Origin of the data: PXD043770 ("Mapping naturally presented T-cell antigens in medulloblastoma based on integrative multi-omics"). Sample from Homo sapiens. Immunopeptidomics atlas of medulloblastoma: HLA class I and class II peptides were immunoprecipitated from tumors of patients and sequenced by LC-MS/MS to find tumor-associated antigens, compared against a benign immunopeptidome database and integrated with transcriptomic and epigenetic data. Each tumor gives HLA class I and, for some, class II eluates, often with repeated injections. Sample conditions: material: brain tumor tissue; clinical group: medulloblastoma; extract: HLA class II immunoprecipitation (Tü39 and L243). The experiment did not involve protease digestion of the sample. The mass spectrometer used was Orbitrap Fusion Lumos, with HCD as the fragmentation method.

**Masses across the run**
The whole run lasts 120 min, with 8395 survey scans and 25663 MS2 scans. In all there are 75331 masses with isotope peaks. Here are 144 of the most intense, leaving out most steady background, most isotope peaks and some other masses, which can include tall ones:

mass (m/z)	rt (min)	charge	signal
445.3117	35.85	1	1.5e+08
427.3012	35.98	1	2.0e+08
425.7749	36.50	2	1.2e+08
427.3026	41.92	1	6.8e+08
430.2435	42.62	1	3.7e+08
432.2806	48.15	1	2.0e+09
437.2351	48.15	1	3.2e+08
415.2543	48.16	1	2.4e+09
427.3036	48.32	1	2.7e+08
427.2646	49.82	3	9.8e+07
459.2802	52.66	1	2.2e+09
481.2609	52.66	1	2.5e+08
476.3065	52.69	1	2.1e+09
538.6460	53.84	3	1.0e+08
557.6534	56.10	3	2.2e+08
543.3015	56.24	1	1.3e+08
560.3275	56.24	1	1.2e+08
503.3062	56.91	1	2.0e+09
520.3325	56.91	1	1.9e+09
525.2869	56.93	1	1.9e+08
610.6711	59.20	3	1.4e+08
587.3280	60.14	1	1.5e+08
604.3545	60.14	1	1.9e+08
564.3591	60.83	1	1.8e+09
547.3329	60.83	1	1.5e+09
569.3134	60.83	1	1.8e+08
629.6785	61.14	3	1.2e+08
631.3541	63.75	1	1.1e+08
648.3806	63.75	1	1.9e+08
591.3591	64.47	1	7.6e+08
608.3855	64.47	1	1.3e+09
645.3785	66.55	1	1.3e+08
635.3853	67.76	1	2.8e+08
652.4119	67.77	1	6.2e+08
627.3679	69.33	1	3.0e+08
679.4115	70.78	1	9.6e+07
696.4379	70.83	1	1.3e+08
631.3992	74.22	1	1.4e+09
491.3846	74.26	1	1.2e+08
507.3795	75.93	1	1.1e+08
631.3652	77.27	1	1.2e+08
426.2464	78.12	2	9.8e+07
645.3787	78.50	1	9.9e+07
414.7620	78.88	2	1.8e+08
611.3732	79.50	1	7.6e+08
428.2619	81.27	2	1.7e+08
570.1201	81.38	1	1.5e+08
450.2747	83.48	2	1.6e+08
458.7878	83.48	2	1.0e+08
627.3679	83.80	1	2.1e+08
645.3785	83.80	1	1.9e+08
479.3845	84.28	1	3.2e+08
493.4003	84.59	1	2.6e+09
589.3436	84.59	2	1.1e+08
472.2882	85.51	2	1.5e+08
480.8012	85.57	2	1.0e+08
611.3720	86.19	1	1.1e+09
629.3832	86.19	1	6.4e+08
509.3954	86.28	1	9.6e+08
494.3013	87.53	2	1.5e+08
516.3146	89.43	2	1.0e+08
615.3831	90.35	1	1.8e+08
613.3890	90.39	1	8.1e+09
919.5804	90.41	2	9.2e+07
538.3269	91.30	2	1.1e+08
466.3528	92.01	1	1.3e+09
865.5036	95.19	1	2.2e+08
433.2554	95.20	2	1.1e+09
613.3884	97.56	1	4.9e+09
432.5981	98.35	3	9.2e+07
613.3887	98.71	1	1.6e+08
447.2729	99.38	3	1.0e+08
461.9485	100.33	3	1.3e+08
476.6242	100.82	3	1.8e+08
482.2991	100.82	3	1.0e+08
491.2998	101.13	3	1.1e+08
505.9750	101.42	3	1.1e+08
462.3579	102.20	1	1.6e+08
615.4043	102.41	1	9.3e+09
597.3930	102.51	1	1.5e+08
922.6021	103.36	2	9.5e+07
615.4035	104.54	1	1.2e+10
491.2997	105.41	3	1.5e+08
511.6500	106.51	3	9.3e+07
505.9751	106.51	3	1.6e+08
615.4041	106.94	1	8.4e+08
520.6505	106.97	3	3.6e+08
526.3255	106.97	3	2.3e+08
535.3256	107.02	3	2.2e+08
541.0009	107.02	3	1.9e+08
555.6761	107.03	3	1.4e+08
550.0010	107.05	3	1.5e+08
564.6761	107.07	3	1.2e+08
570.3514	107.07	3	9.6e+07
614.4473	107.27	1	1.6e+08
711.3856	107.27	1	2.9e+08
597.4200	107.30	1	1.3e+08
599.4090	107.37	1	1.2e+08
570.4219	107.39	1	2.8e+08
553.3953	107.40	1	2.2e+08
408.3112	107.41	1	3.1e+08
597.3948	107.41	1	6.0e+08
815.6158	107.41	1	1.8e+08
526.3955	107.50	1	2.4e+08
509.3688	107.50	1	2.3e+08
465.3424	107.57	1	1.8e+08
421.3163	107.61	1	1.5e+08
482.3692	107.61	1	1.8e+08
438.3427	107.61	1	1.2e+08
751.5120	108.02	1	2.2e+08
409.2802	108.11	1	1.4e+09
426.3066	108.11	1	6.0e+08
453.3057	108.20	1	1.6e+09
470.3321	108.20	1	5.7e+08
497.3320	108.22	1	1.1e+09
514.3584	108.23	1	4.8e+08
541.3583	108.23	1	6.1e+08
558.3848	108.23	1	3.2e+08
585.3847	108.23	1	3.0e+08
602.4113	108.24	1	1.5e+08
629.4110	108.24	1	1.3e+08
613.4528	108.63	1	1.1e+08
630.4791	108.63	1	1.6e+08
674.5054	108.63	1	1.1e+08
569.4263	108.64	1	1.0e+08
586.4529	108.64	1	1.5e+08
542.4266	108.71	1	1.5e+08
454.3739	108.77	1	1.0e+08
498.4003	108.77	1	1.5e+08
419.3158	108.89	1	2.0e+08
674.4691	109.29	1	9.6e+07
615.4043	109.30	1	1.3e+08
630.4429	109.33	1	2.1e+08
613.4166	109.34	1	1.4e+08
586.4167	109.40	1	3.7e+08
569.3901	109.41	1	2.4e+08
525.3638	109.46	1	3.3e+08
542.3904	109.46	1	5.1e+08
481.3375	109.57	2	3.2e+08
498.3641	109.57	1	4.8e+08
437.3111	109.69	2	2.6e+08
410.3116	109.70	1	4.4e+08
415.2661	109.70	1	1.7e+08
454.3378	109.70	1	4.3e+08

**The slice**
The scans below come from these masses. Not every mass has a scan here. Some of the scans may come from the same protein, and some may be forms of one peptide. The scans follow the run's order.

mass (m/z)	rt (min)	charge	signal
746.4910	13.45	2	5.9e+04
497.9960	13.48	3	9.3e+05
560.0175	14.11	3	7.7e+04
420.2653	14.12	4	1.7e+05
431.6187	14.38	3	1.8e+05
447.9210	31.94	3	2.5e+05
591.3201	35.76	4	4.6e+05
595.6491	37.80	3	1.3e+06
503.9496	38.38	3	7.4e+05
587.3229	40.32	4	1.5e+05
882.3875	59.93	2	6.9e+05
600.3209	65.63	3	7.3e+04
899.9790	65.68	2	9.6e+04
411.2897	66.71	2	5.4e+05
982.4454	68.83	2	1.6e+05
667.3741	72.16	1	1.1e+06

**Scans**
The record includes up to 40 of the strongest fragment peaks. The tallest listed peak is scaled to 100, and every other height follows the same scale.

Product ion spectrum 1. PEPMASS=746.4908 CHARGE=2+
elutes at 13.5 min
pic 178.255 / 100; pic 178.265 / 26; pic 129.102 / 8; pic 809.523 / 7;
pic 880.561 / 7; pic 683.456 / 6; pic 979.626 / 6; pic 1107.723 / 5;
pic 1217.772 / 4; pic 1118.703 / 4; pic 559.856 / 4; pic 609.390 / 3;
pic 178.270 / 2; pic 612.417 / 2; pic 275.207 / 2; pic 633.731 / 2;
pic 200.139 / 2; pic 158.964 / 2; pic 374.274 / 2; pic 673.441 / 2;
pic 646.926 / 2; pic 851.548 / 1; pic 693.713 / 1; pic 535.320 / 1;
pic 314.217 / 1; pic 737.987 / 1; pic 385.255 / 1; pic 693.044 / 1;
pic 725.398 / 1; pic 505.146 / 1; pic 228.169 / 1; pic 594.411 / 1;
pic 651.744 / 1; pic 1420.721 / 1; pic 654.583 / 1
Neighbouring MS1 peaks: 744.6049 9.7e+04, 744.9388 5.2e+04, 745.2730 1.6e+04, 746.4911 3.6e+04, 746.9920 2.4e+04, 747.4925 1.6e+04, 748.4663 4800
Fragment assignments: 275.21 -> y(2) +KK, 374.27 -> y(3) +V, 809.52 -> y(8), 880.56 -> y(9) +A, 979.63 -> y(10) +V, 1107.72 -> y(11) +K, 646.93 -> y(13)^2+ +GK, 200.14 -> b(2) +AK, 385.26 -> b(4) +GK, 612.42 -> b(6) +KV, 683.46 -> b(7) +A, 851.55 -> b(9) +PA, 1118.70 -> b(12) +PAV, 559.86 -> b(12)^2+, 1217.77 -> b(13) +V, 609.39 -> b(13)^2+, 673.44 -> b(14)^2+ +K, 129.10 -> y(1)-18, 594.41 -> b(6)-18, 314.22 -> internal KGK, 535.32 -> internal PAPAVV
Call: AKGKKVAPAPAVVKK
Estimated probability: 0.99
Runners-up: none
From: Large ribosomal subunit protein eL8 (RPL7A, P62424)

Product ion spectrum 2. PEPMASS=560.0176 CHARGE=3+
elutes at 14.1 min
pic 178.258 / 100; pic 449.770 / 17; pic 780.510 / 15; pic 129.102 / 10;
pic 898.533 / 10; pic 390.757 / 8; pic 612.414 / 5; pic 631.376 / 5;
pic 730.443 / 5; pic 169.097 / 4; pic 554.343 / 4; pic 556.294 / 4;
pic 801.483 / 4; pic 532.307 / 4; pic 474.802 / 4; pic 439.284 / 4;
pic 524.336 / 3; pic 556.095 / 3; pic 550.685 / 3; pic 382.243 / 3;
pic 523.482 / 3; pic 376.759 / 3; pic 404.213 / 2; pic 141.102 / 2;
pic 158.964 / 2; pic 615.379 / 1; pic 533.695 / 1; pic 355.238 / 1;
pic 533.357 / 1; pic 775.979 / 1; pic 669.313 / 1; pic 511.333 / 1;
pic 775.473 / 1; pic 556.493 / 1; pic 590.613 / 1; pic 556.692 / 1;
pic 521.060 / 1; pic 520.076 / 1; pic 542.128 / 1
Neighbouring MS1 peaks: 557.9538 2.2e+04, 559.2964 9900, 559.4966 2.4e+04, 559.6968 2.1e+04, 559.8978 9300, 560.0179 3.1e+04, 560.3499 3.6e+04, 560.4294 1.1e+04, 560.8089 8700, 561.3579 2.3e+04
Fragment assignments: 404.21 -> y(3) +KQE, 532.31 -> y(4) +K, 631.38 -> y(5) +V, 730.44 -> y(6) +V, 801.48 -> y(7) +A, 898.53 -> y(8) +P, 449.77 -> y(8)^2+, 775.47 -> y(15)^2+, 612.41 -> b(6), 355.24 -> b(7)^2+ +P, 780.51 -> b(8) +A, 390.76 -> b(8)^2+, 439.28 -> b(9)^2+ +P, 474.80 -> b(10)^2+ +A, 524.34 -> b(11)^2+ +V, 169.10 -> b(2)-17, 382.24 -> b(8)-17^2+, 554.34 -> precursor-17^3+, 775.98 -> y(15)^2+ isotope
Call: KGKKVAPAPAVVKKQE
Estimated probability: 0.99
Runners-up: none
From: Large ribosomal subunit protein eL8 (RPL7A, P62424)

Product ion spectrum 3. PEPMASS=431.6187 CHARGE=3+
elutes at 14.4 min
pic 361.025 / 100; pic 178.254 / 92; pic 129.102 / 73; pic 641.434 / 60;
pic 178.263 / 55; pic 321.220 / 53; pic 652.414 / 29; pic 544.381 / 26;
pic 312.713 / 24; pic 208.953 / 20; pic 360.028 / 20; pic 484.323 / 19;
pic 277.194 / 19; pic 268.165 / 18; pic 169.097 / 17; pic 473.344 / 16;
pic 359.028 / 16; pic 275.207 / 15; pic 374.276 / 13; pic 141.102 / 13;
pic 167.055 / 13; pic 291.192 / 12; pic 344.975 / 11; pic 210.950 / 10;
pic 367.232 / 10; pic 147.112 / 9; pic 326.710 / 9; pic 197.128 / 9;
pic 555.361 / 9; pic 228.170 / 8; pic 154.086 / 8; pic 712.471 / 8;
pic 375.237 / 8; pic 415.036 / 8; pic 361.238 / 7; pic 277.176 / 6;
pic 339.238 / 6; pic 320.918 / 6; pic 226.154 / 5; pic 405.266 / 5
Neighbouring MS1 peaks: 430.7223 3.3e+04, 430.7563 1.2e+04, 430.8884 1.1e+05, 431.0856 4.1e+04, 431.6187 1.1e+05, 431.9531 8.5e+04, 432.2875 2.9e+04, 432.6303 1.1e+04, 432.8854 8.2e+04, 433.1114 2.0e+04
Against scan 1, the neutral mass is about 199.13 Da lighter. Shared peaks include scan 1's y(2) and y(3). Moved by the same mass: that scan's b(7) to 484.32 (b(5) here), b(9) to 652.41 (b(7) here).
Fragment assignments: 147.11 -> y(1) +K, 275.21 -> y(2) +K, 374.28 -> y(3) +V, 473.34 -> y(4) +V, 544.38 -> y(5) +A, 641.43 -> y(6) +P, 321.22 -> y(6)^2+, 712.47 -> y(7) +A, 405.27 -> y(8)^2+ +P, 484.32 -> b(5), 291.19 -> b(6)^2+ +P, 652.41 -> b(7) +A, 326.71 -> b(7)^2+, 375.24 -> b(8)^2+ +P, 129.10 -> y(1)-18, 169.10 -> b(2)-17, 268.17 -> internal VAP, 367.23 -> internal PAVV
Call: GKKVAPAPAVVKK
Estimated probability: 0.99
Runners-up: none
From: Large ribosomal subunit protein eL8 (RPL7A, P62424)

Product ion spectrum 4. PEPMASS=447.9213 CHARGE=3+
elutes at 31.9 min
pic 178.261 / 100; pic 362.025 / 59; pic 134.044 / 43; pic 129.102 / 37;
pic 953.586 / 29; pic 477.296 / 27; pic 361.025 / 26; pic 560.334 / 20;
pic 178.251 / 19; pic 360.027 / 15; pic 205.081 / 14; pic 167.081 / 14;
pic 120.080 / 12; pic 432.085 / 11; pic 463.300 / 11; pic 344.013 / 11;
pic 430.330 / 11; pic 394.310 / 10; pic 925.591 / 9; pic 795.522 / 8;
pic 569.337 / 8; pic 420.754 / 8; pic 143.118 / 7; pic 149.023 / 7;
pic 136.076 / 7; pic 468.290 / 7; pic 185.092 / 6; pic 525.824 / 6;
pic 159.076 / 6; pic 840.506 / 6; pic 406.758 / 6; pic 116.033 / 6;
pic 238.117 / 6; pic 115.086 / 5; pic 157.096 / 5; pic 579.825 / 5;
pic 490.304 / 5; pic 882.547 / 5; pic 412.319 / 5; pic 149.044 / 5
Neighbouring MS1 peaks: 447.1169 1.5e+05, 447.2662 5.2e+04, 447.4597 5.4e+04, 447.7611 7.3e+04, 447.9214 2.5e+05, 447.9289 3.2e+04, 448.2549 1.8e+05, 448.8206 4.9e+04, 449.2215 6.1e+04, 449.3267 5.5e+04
Fragment assignments: 134.04 -> y(1) +D, 205.08 -> y(2) +A, 795.52 -> b(8), 882.55 -> b(9) +S, 953.59 -> b(10) +A, 477.30 -> b(10)^2+, 525.82 -> b(11)^2+ +P, 569.34 -> b(12)^2+ +S, 116.03 -> y(1)-18, 468.29 -> b(10)-18^2+, 560.33 -> b(12)-18^2+, 925.59 -> a(10)
Call: GGAKRVIISAPSAD
Estimated probability: 0.90
Runners-up: none
From: Glyceraldehyde-3-phosphate dehydrogenase (GAPDH, P04406)

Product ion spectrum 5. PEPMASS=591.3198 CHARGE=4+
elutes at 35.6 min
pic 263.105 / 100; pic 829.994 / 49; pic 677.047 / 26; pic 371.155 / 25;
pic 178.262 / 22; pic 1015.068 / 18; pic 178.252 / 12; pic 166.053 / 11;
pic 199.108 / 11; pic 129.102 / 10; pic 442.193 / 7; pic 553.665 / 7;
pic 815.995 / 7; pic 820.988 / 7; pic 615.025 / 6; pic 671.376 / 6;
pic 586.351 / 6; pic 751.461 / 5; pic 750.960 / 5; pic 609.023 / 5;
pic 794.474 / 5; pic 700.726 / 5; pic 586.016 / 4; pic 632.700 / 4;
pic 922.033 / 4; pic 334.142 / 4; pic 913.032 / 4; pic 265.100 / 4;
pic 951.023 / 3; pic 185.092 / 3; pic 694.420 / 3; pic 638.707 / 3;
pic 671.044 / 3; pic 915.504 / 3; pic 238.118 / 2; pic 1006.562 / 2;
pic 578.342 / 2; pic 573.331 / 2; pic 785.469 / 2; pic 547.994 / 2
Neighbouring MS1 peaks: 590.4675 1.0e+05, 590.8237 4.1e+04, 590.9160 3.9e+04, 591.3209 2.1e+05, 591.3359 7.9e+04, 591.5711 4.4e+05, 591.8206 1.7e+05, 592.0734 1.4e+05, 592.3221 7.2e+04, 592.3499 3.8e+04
Fragment assignments: 166.05 -> y(1) +M[+15.9949], 263.11 -> y(2) +P, 334.14 -> y(3) +A, 578.34 -> b(6), 694.42 -> b(14)^2+, 750.96 -> b(15)^2+ +I, 794.47 -> b(16)^2+ +S, 829.99 -> b(17)^2+ +A, 553.67 -> b(17)^3+, 586.02 -> b(18)^3+ +P, 922.03 -> b(19)^2+ +S, 615.03 -> b(19)^3+, 638.71 -> b(20)^3+ +A, 1015.07 -> b(21)^2+ +D, 677.05 -> b(21)^3+, 700.73 -> b(22)^3+ +A, 199.11 -> y(2)-64, 785.47 -> b(16)-18^2+, 820.99 -> b(17)-18^2+, 913.03 -> b(19)-18^2+, 1006.56 -> b(21)-17^2+, 185.09 -> internal PS, 371.16 -> internal PSAD, 442.19 -> internal PSADA, 586.35 -> b(18)^3+ isotope, 751.46 -> b(15)^2+ isotope
Call: KAGAHLQGGAKRVIISAPSADAPM[+15.9949]
Estimated probability: 0.90
Runners-up: none
From: Glyceraldehyde-3-phosphate dehydrogenase (GAPDH, P04406)

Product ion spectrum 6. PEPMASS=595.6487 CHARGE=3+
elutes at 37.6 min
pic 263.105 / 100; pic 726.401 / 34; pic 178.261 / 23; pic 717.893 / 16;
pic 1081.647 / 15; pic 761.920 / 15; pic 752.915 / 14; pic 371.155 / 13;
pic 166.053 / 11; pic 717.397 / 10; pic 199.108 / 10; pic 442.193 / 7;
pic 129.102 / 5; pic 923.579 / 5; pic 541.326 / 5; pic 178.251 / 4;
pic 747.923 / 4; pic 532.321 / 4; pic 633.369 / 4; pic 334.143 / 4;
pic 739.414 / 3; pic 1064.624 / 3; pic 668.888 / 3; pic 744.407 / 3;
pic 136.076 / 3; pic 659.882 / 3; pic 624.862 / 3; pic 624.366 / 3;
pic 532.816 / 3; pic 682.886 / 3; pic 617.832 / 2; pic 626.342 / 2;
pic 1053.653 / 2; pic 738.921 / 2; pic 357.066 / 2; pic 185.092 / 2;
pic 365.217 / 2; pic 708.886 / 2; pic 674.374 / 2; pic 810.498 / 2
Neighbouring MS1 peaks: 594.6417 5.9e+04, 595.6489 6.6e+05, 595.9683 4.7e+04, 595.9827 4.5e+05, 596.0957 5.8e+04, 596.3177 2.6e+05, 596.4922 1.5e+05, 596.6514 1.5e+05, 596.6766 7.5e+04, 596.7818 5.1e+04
Compared with scan 5, the neutral mass is about 577.33 Da lighter. Recurring here: that scan's y(1), y(2) and y(3). Shifted by that mass, divided by the ion's charge: that scan's b(17)^2+ to 541.33 (b(11)^2+ here), b(19)^2+ to 633.37 (b(13)^2+ here), b(21)^2+ to 726.40 (b(15)^2+ here).
Fragment assignments: 166.05 -> y(1) +M[+15.9949], 263.11 -> y(2) +P, 334.14 -> y(3) +A, 810.50 -> b(8), 923.58 -> b(9) +I, 1081.65 -> b(11) +SA, 541.33 -> b(11)^2+, 633.37 -> b(13)^2+ +PS, 668.89 -> b(14)^2+ +A, 726.40 -> b(15)^2+ +D, 761.92 -> b(16)^2+ +A, 199.11 -> y(2)-64, 1064.62 -> b(11)-17, 532.32 -> b(11)-18^2+, 532.82 -> b(11)-17^2+, 624.37 -> b(13)-18^2+, 624.86 -> b(13)-17^2+, 659.88 -> b(14)-18^2+, 717.40 -> b(15)-18^2+, 717.89 -> b(15)-17^2+, 752.92 -> b(16)-18^2+, 1053.65 -> a(11), 185.09 -> internal PS, 371.16 -> internal PSAD, 442.19 -> internal PSADA
Call: QGGAKRVIISAPSADAPM[+15.9949]
Estimated probability: 0.90
Runners-up: none
From: Glyceraldehyde-3-phosphate dehydrogenase (GAPDH, P04406)

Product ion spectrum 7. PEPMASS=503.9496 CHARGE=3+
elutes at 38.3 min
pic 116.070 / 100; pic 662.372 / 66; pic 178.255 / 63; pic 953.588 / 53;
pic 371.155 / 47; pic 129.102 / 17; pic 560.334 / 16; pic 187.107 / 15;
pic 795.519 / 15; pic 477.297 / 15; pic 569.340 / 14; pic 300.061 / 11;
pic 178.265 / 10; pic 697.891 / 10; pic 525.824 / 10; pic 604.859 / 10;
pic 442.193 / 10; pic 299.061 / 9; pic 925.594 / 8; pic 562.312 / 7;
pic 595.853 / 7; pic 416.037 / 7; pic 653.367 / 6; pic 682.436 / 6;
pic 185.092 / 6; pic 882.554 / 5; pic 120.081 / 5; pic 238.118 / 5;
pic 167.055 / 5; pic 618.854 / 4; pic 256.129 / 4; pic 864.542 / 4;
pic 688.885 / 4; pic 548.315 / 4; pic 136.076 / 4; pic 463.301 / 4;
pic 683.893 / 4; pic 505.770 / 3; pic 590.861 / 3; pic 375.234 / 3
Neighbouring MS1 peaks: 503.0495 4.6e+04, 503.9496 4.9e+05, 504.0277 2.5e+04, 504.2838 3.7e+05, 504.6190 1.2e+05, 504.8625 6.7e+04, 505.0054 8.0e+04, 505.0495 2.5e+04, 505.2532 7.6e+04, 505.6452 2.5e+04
Against scan 4, this peptide measures about 168.08 Da heavier. Shared peaks include scan 4's b(8), b(9), b(10), b(10)^2+, b(11)^2+ and b(12)^2+.
Fragment assignments: 116.07 -> y(1) +P, 187.11 -> y(2) +A, 682.44 -> b(7), 795.52 -> b(8) +I, 882.55 -> b(9) +S, 953.59 -> b(10) +A, 477.30 -> b(10)^2+, 525.82 -> b(11)^2+ +P, 569.34 -> b(12)^2+ +S, 604.86 -> b(13)^2+ +A, 662.37 -> b(14)^2+ +D, 697.89 -> b(15)^2+ +A, 442.19 -> y(5)-18, 864.54 -> b(9)-18, 560.33 -> b(12)-18^2+, 595.85 -> b(13)-18^2+, 653.37 -> b(14)-18^2+, 688.89 -> b(15)-18^2+, 925.59 -> a(10), 185.09 -> internal PS, 238.12 -> internal SAP-18, 256.13 -> internal SAP, 371.16 -> internal PSAD
Call: GGAKRVIISAPSADAP
Estimated probability: 0.99
Runners-up: none
From: Glyceraldehyde-3-phosphate dehydrogenase (GAPDH, P04406)

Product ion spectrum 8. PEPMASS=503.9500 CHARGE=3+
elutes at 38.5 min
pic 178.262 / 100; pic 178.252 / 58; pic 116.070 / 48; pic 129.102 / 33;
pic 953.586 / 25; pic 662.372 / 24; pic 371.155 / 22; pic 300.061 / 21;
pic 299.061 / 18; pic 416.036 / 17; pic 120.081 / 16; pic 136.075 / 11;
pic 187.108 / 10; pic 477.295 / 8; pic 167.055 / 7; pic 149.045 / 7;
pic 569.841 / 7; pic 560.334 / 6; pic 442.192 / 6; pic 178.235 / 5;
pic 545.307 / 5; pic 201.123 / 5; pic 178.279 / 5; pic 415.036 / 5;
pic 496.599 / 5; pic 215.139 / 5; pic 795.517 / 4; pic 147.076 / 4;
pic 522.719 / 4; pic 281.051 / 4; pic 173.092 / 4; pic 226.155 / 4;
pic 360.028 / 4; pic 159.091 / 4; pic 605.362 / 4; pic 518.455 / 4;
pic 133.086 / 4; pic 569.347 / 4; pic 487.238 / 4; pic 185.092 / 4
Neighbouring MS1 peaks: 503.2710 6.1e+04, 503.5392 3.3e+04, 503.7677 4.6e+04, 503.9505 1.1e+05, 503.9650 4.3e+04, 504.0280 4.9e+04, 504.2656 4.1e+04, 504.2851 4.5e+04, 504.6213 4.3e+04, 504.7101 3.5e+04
Same precursor as scan 7 and at about the same time. Recurring here: that scan's b(8), b(10), b(10)^2+, b(14)^2+, y(1) and y(2).
Fragment assignments: 116.07 -> y(1) +P, 187.11 -> y(2) +A, 569.35 -> b(6), 795.52 -> b(8) +II, 953.59 -> b(10) +SA, 477.30 -> b(10)^2+, 662.37 -> b(14)^2+, 442.19 -> y(5)-18, 560.33 -> b(12)-18^2+, 371.16 -> internal PSAD
Call: GGAKRVIISAPSADAP
Estimated probability: 0.90
Runners-up: none
From: Glyceraldehyde-3-phosphate dehydrogenase (GAPDH, P04406)

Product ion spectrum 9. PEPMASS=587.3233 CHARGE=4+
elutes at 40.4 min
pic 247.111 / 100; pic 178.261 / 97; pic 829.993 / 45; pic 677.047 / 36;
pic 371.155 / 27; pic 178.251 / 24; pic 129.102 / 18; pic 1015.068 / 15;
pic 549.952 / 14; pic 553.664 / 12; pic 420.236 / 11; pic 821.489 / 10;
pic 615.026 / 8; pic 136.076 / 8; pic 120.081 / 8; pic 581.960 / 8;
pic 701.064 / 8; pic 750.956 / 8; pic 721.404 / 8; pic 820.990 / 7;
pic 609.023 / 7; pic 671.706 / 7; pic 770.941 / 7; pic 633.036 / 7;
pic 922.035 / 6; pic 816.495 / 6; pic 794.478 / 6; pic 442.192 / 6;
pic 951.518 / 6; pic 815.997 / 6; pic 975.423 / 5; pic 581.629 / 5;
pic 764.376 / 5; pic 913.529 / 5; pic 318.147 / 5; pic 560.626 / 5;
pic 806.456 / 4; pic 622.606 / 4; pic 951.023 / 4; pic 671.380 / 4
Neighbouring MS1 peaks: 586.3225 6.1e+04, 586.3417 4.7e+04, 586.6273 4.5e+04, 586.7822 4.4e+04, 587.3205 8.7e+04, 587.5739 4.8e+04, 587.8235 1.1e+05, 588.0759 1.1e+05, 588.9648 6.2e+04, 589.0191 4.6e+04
Relative to scan 5, the neutral mass is about 15.99 Da lighter. The peaks in common include scan 5's b(15)^2+, b(16)^2+, b(17)^2+, b(17)^3+, b(19)^2+, b(19)^3+, b(21)^2+ and b(21)^3+. Shifted by that mass: scan 5's y(3) to 318.15.
Fragment assignments: 247.11 -> y(2) +PM, 318.15 -> y(3) +A, 750.96 -> b(15)^2+, 794.48 -> b(16)^2+ +S, 829.99 -> b(17)^2+ +A, 553.66 -> b(17)^3+, 922.04 -> b(19)^2+ +PS, 615.03 -> b(19)^3+, 1015.07 -> b(21)^2+ +AD, 677.05 -> b(21)^3+, 120.08 -> b(3)-18^2+, 820.99 -> b(17)-18^2+, 913.53 -> b(19)-17^2+, 371.16 -> internal PSAD, 442.19 -> internal PSADA, 821.49 -> b(17)-18^2+ isotope
Call: KAGAHLQGGAKRVIISAPSADAPM
Estimated probability: 0.90
Runners-up: none
From: Glyceraldehyde-3-phosphate dehydrogenase (GAPDH, P04406)

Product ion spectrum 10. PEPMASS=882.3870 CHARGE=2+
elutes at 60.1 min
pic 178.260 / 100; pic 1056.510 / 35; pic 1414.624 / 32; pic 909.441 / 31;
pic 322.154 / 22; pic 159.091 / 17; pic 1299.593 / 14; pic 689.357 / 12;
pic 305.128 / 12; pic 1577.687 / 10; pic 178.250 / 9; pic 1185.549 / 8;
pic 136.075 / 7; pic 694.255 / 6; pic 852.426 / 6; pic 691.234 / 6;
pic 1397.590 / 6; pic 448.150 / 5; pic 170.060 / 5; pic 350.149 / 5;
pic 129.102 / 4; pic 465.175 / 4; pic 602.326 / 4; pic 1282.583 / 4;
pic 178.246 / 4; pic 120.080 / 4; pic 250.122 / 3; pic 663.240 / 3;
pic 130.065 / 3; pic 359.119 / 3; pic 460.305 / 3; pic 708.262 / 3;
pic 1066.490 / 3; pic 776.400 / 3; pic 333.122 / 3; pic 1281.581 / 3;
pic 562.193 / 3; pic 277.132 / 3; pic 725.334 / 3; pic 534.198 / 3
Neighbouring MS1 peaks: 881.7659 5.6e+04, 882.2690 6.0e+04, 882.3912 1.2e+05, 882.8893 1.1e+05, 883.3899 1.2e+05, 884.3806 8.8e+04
Fragment assignments: 602.33 -> y(5), 689.36 -> y(6) +S, 852.43 -> y(7) +Y, 909.44 -> y(8) +G, 1056.51 -> y(9) +F, 1185.55 -> y(10) +E, 1299.59 -> y(11) +N, 1414.62 -> y(12) +D, 1577.69 -> y(13) +Y, 350.15 -> b(2) +WY, 465.18 -> b(3) +D, 708.26 -> b(5) +NE, 1281.58 -> y(11)-18, 1397.59 -> y(12)-17, 562.19 -> b(4)-17, 691.23 -> b(5)-17, 322.15 -> a(2), 359.12 -> internal DNE, 120.08 -> F immonium, 136.08 -> Y immonium, 159.09 -> W immonium, 1282.58 -> y(11)-18 isotope
Call: WYDNEFGYSNRVVD
Estimated probability: 0.99
Runners-up: none
From: Glyceraldehyde-3-phosphate dehydrogenase (GAPDH, P04406)

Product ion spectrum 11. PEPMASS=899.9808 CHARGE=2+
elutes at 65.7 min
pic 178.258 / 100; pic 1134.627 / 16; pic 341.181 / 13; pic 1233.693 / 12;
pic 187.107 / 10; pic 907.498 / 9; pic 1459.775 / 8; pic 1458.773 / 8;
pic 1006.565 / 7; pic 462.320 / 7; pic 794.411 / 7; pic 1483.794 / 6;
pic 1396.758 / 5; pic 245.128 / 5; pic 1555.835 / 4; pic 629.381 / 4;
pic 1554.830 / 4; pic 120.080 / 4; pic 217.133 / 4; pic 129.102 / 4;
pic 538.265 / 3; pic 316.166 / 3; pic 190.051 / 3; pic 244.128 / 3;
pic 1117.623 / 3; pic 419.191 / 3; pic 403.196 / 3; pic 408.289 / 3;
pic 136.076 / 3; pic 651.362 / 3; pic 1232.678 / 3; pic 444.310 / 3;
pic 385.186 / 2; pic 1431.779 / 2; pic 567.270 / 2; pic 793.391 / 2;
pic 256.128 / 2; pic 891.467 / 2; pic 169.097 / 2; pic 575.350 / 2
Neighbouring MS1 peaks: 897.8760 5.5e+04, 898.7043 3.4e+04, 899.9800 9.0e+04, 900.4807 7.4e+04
Fragment assignments: 187.11 -> y(2) +PA, 244.13 -> y(3) +G, 341.18 -> y(4) +P, 567.27 -> y(6) +PE, 794.41 -> y(8) +RA, 907.50 -> y(9) +I, 1006.57 -> y(10) +V, 1134.63 -> y(11) +Q, 1233.69 -> y(12) +V, 1396.76 -> y(13) +Y, 1483.79 -> y(14) +S, 1554.83 -> y(15) +A, 245.13 -> b(2) +FP, 316.17 -> b(3) +A, 403.20 -> b(4) +S, 793.39 -> b(7) +YVQ, 1232.68 -> b(11), 1458.77 -> b(13) +PE, 1555.84 -> b(14) +P, 169.10 -> y(2)-18, 385.19 -> b(4)-18, 217.13 -> a(2), 891.47 -> precursor-17^2+, 256.13 -> internal PAS, 419.19 -> internal PASY, 120.08 -> F immonium, 136.08 -> Y immonium, 1459.78 -> b(13) isotope
Call: FPASYVQVIRAPEPGPA
Estimated probability: 0.99
Runners-up: none
From: Sorting nexin-18 (SNX18, Q96RF0)

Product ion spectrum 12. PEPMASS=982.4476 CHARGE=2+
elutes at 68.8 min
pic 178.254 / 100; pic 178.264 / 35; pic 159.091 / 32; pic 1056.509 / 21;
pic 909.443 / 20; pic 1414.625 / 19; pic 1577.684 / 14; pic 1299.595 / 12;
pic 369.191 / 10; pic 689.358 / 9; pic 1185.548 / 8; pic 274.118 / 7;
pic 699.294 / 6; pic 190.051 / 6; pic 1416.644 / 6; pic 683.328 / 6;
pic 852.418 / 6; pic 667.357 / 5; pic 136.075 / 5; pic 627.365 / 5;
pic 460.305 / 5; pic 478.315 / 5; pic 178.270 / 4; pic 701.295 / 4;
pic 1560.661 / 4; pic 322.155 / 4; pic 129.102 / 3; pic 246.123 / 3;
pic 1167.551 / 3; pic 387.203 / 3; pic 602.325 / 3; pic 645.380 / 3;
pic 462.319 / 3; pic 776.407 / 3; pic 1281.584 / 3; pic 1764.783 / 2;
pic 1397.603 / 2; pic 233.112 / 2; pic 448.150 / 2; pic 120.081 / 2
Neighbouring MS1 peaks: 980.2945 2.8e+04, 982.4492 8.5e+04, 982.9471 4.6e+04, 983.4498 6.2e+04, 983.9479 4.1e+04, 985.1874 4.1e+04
Compared with scan 10, this peptide measures about 200.12 Da heavier. Shared peaks include that scan's y(6), y(7), y(8), y(9), y(10), y(11), y(12) and y(13).
Fragment assignments: 233.11 -> y(2) +VD, 602.33 -> y(5) +NRV, 689.36 -> y(6) +S, 852.42 -> y(7) +Y, 909.44 -> y(8) +G, 1056.51 -> y(9) +F, 1185.55 -> y(10) +E, 1299.60 -> y(11) +N, 1414.63 -> y(12) +D, 1577.68 -> y(13) +Y, 387.20 -> b(3) +ISW, 1167.55 -> y(10)-18, 1281.58 -> y(11)-18, 1397.60 -> y(12)-17, 1560.66 -> y(13)-17, 369.19 -> b(3)-18, 246.12 -> internal SW-28, 274.12 -> internal SW, 120.08 -> F immonium, 136.08 -> Y immonium, 159.09 -> W immonium
Call: ISWYDNEFGYSNRVVD
Estimated probability: 0.99
Runners-up: none
From: Glyceraldehyde-3-phosphate dehydrogenase (GAPDH, P04406)

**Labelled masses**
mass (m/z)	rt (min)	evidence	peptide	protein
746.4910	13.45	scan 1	AKGKKVAPAPAVVKK	RPL7A
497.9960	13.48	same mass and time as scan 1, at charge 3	AKGKKVAPAPAVVKK	RPL7A
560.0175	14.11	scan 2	KGKKVAPAPAVVKKQE	RPL7A
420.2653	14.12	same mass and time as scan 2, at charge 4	KGKKVAPAPAVVKKQE	RPL7A
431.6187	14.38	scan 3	GKKVAPAPAVVKK	RPL7A
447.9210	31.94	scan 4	GGAKRVIISAPSAD	GAPDH
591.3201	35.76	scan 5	KAGAHLQGGAKRVIISAPSADAPM[+15.9949]	GAPDH
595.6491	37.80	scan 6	QGGAKRVIISAPSADAPM[+15.9949]	GAPDH
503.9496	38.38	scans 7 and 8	GGAKRVIISAPSADAP	GAPDH
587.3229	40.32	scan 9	KAGAHLQGGAKRVIISAPSADAPM	GAPDH
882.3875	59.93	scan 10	WYDNEFGYSNRVVD	GAPDH
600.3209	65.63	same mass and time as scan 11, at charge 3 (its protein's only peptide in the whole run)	FPASYVQVIRAPEPGPA	SNX18 (rests on one peptide)
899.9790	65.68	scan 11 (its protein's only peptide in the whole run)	FPASYVQVIRAPEPGPA	SNX18 (rests on one peptide)
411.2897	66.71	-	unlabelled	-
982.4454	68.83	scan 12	ISWYDNEFGYSNRVVD	GAPDH
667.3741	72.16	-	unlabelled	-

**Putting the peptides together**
- Scans 1, 2 and 3: 3 peptides of Large ribosomal subunit protein eL8 (RPL7A, P62424). These scans cover residues 7-23 of its 266 residues.
- Scans 4, 5, 6, 7, 8, 9, 10 and 12: 6 peptides of Glyceraldehyde-3-phosphate dehydrogenase (GAPDH, P04406). These scans cover residues 107-130 and 311-326 of its 335 residues.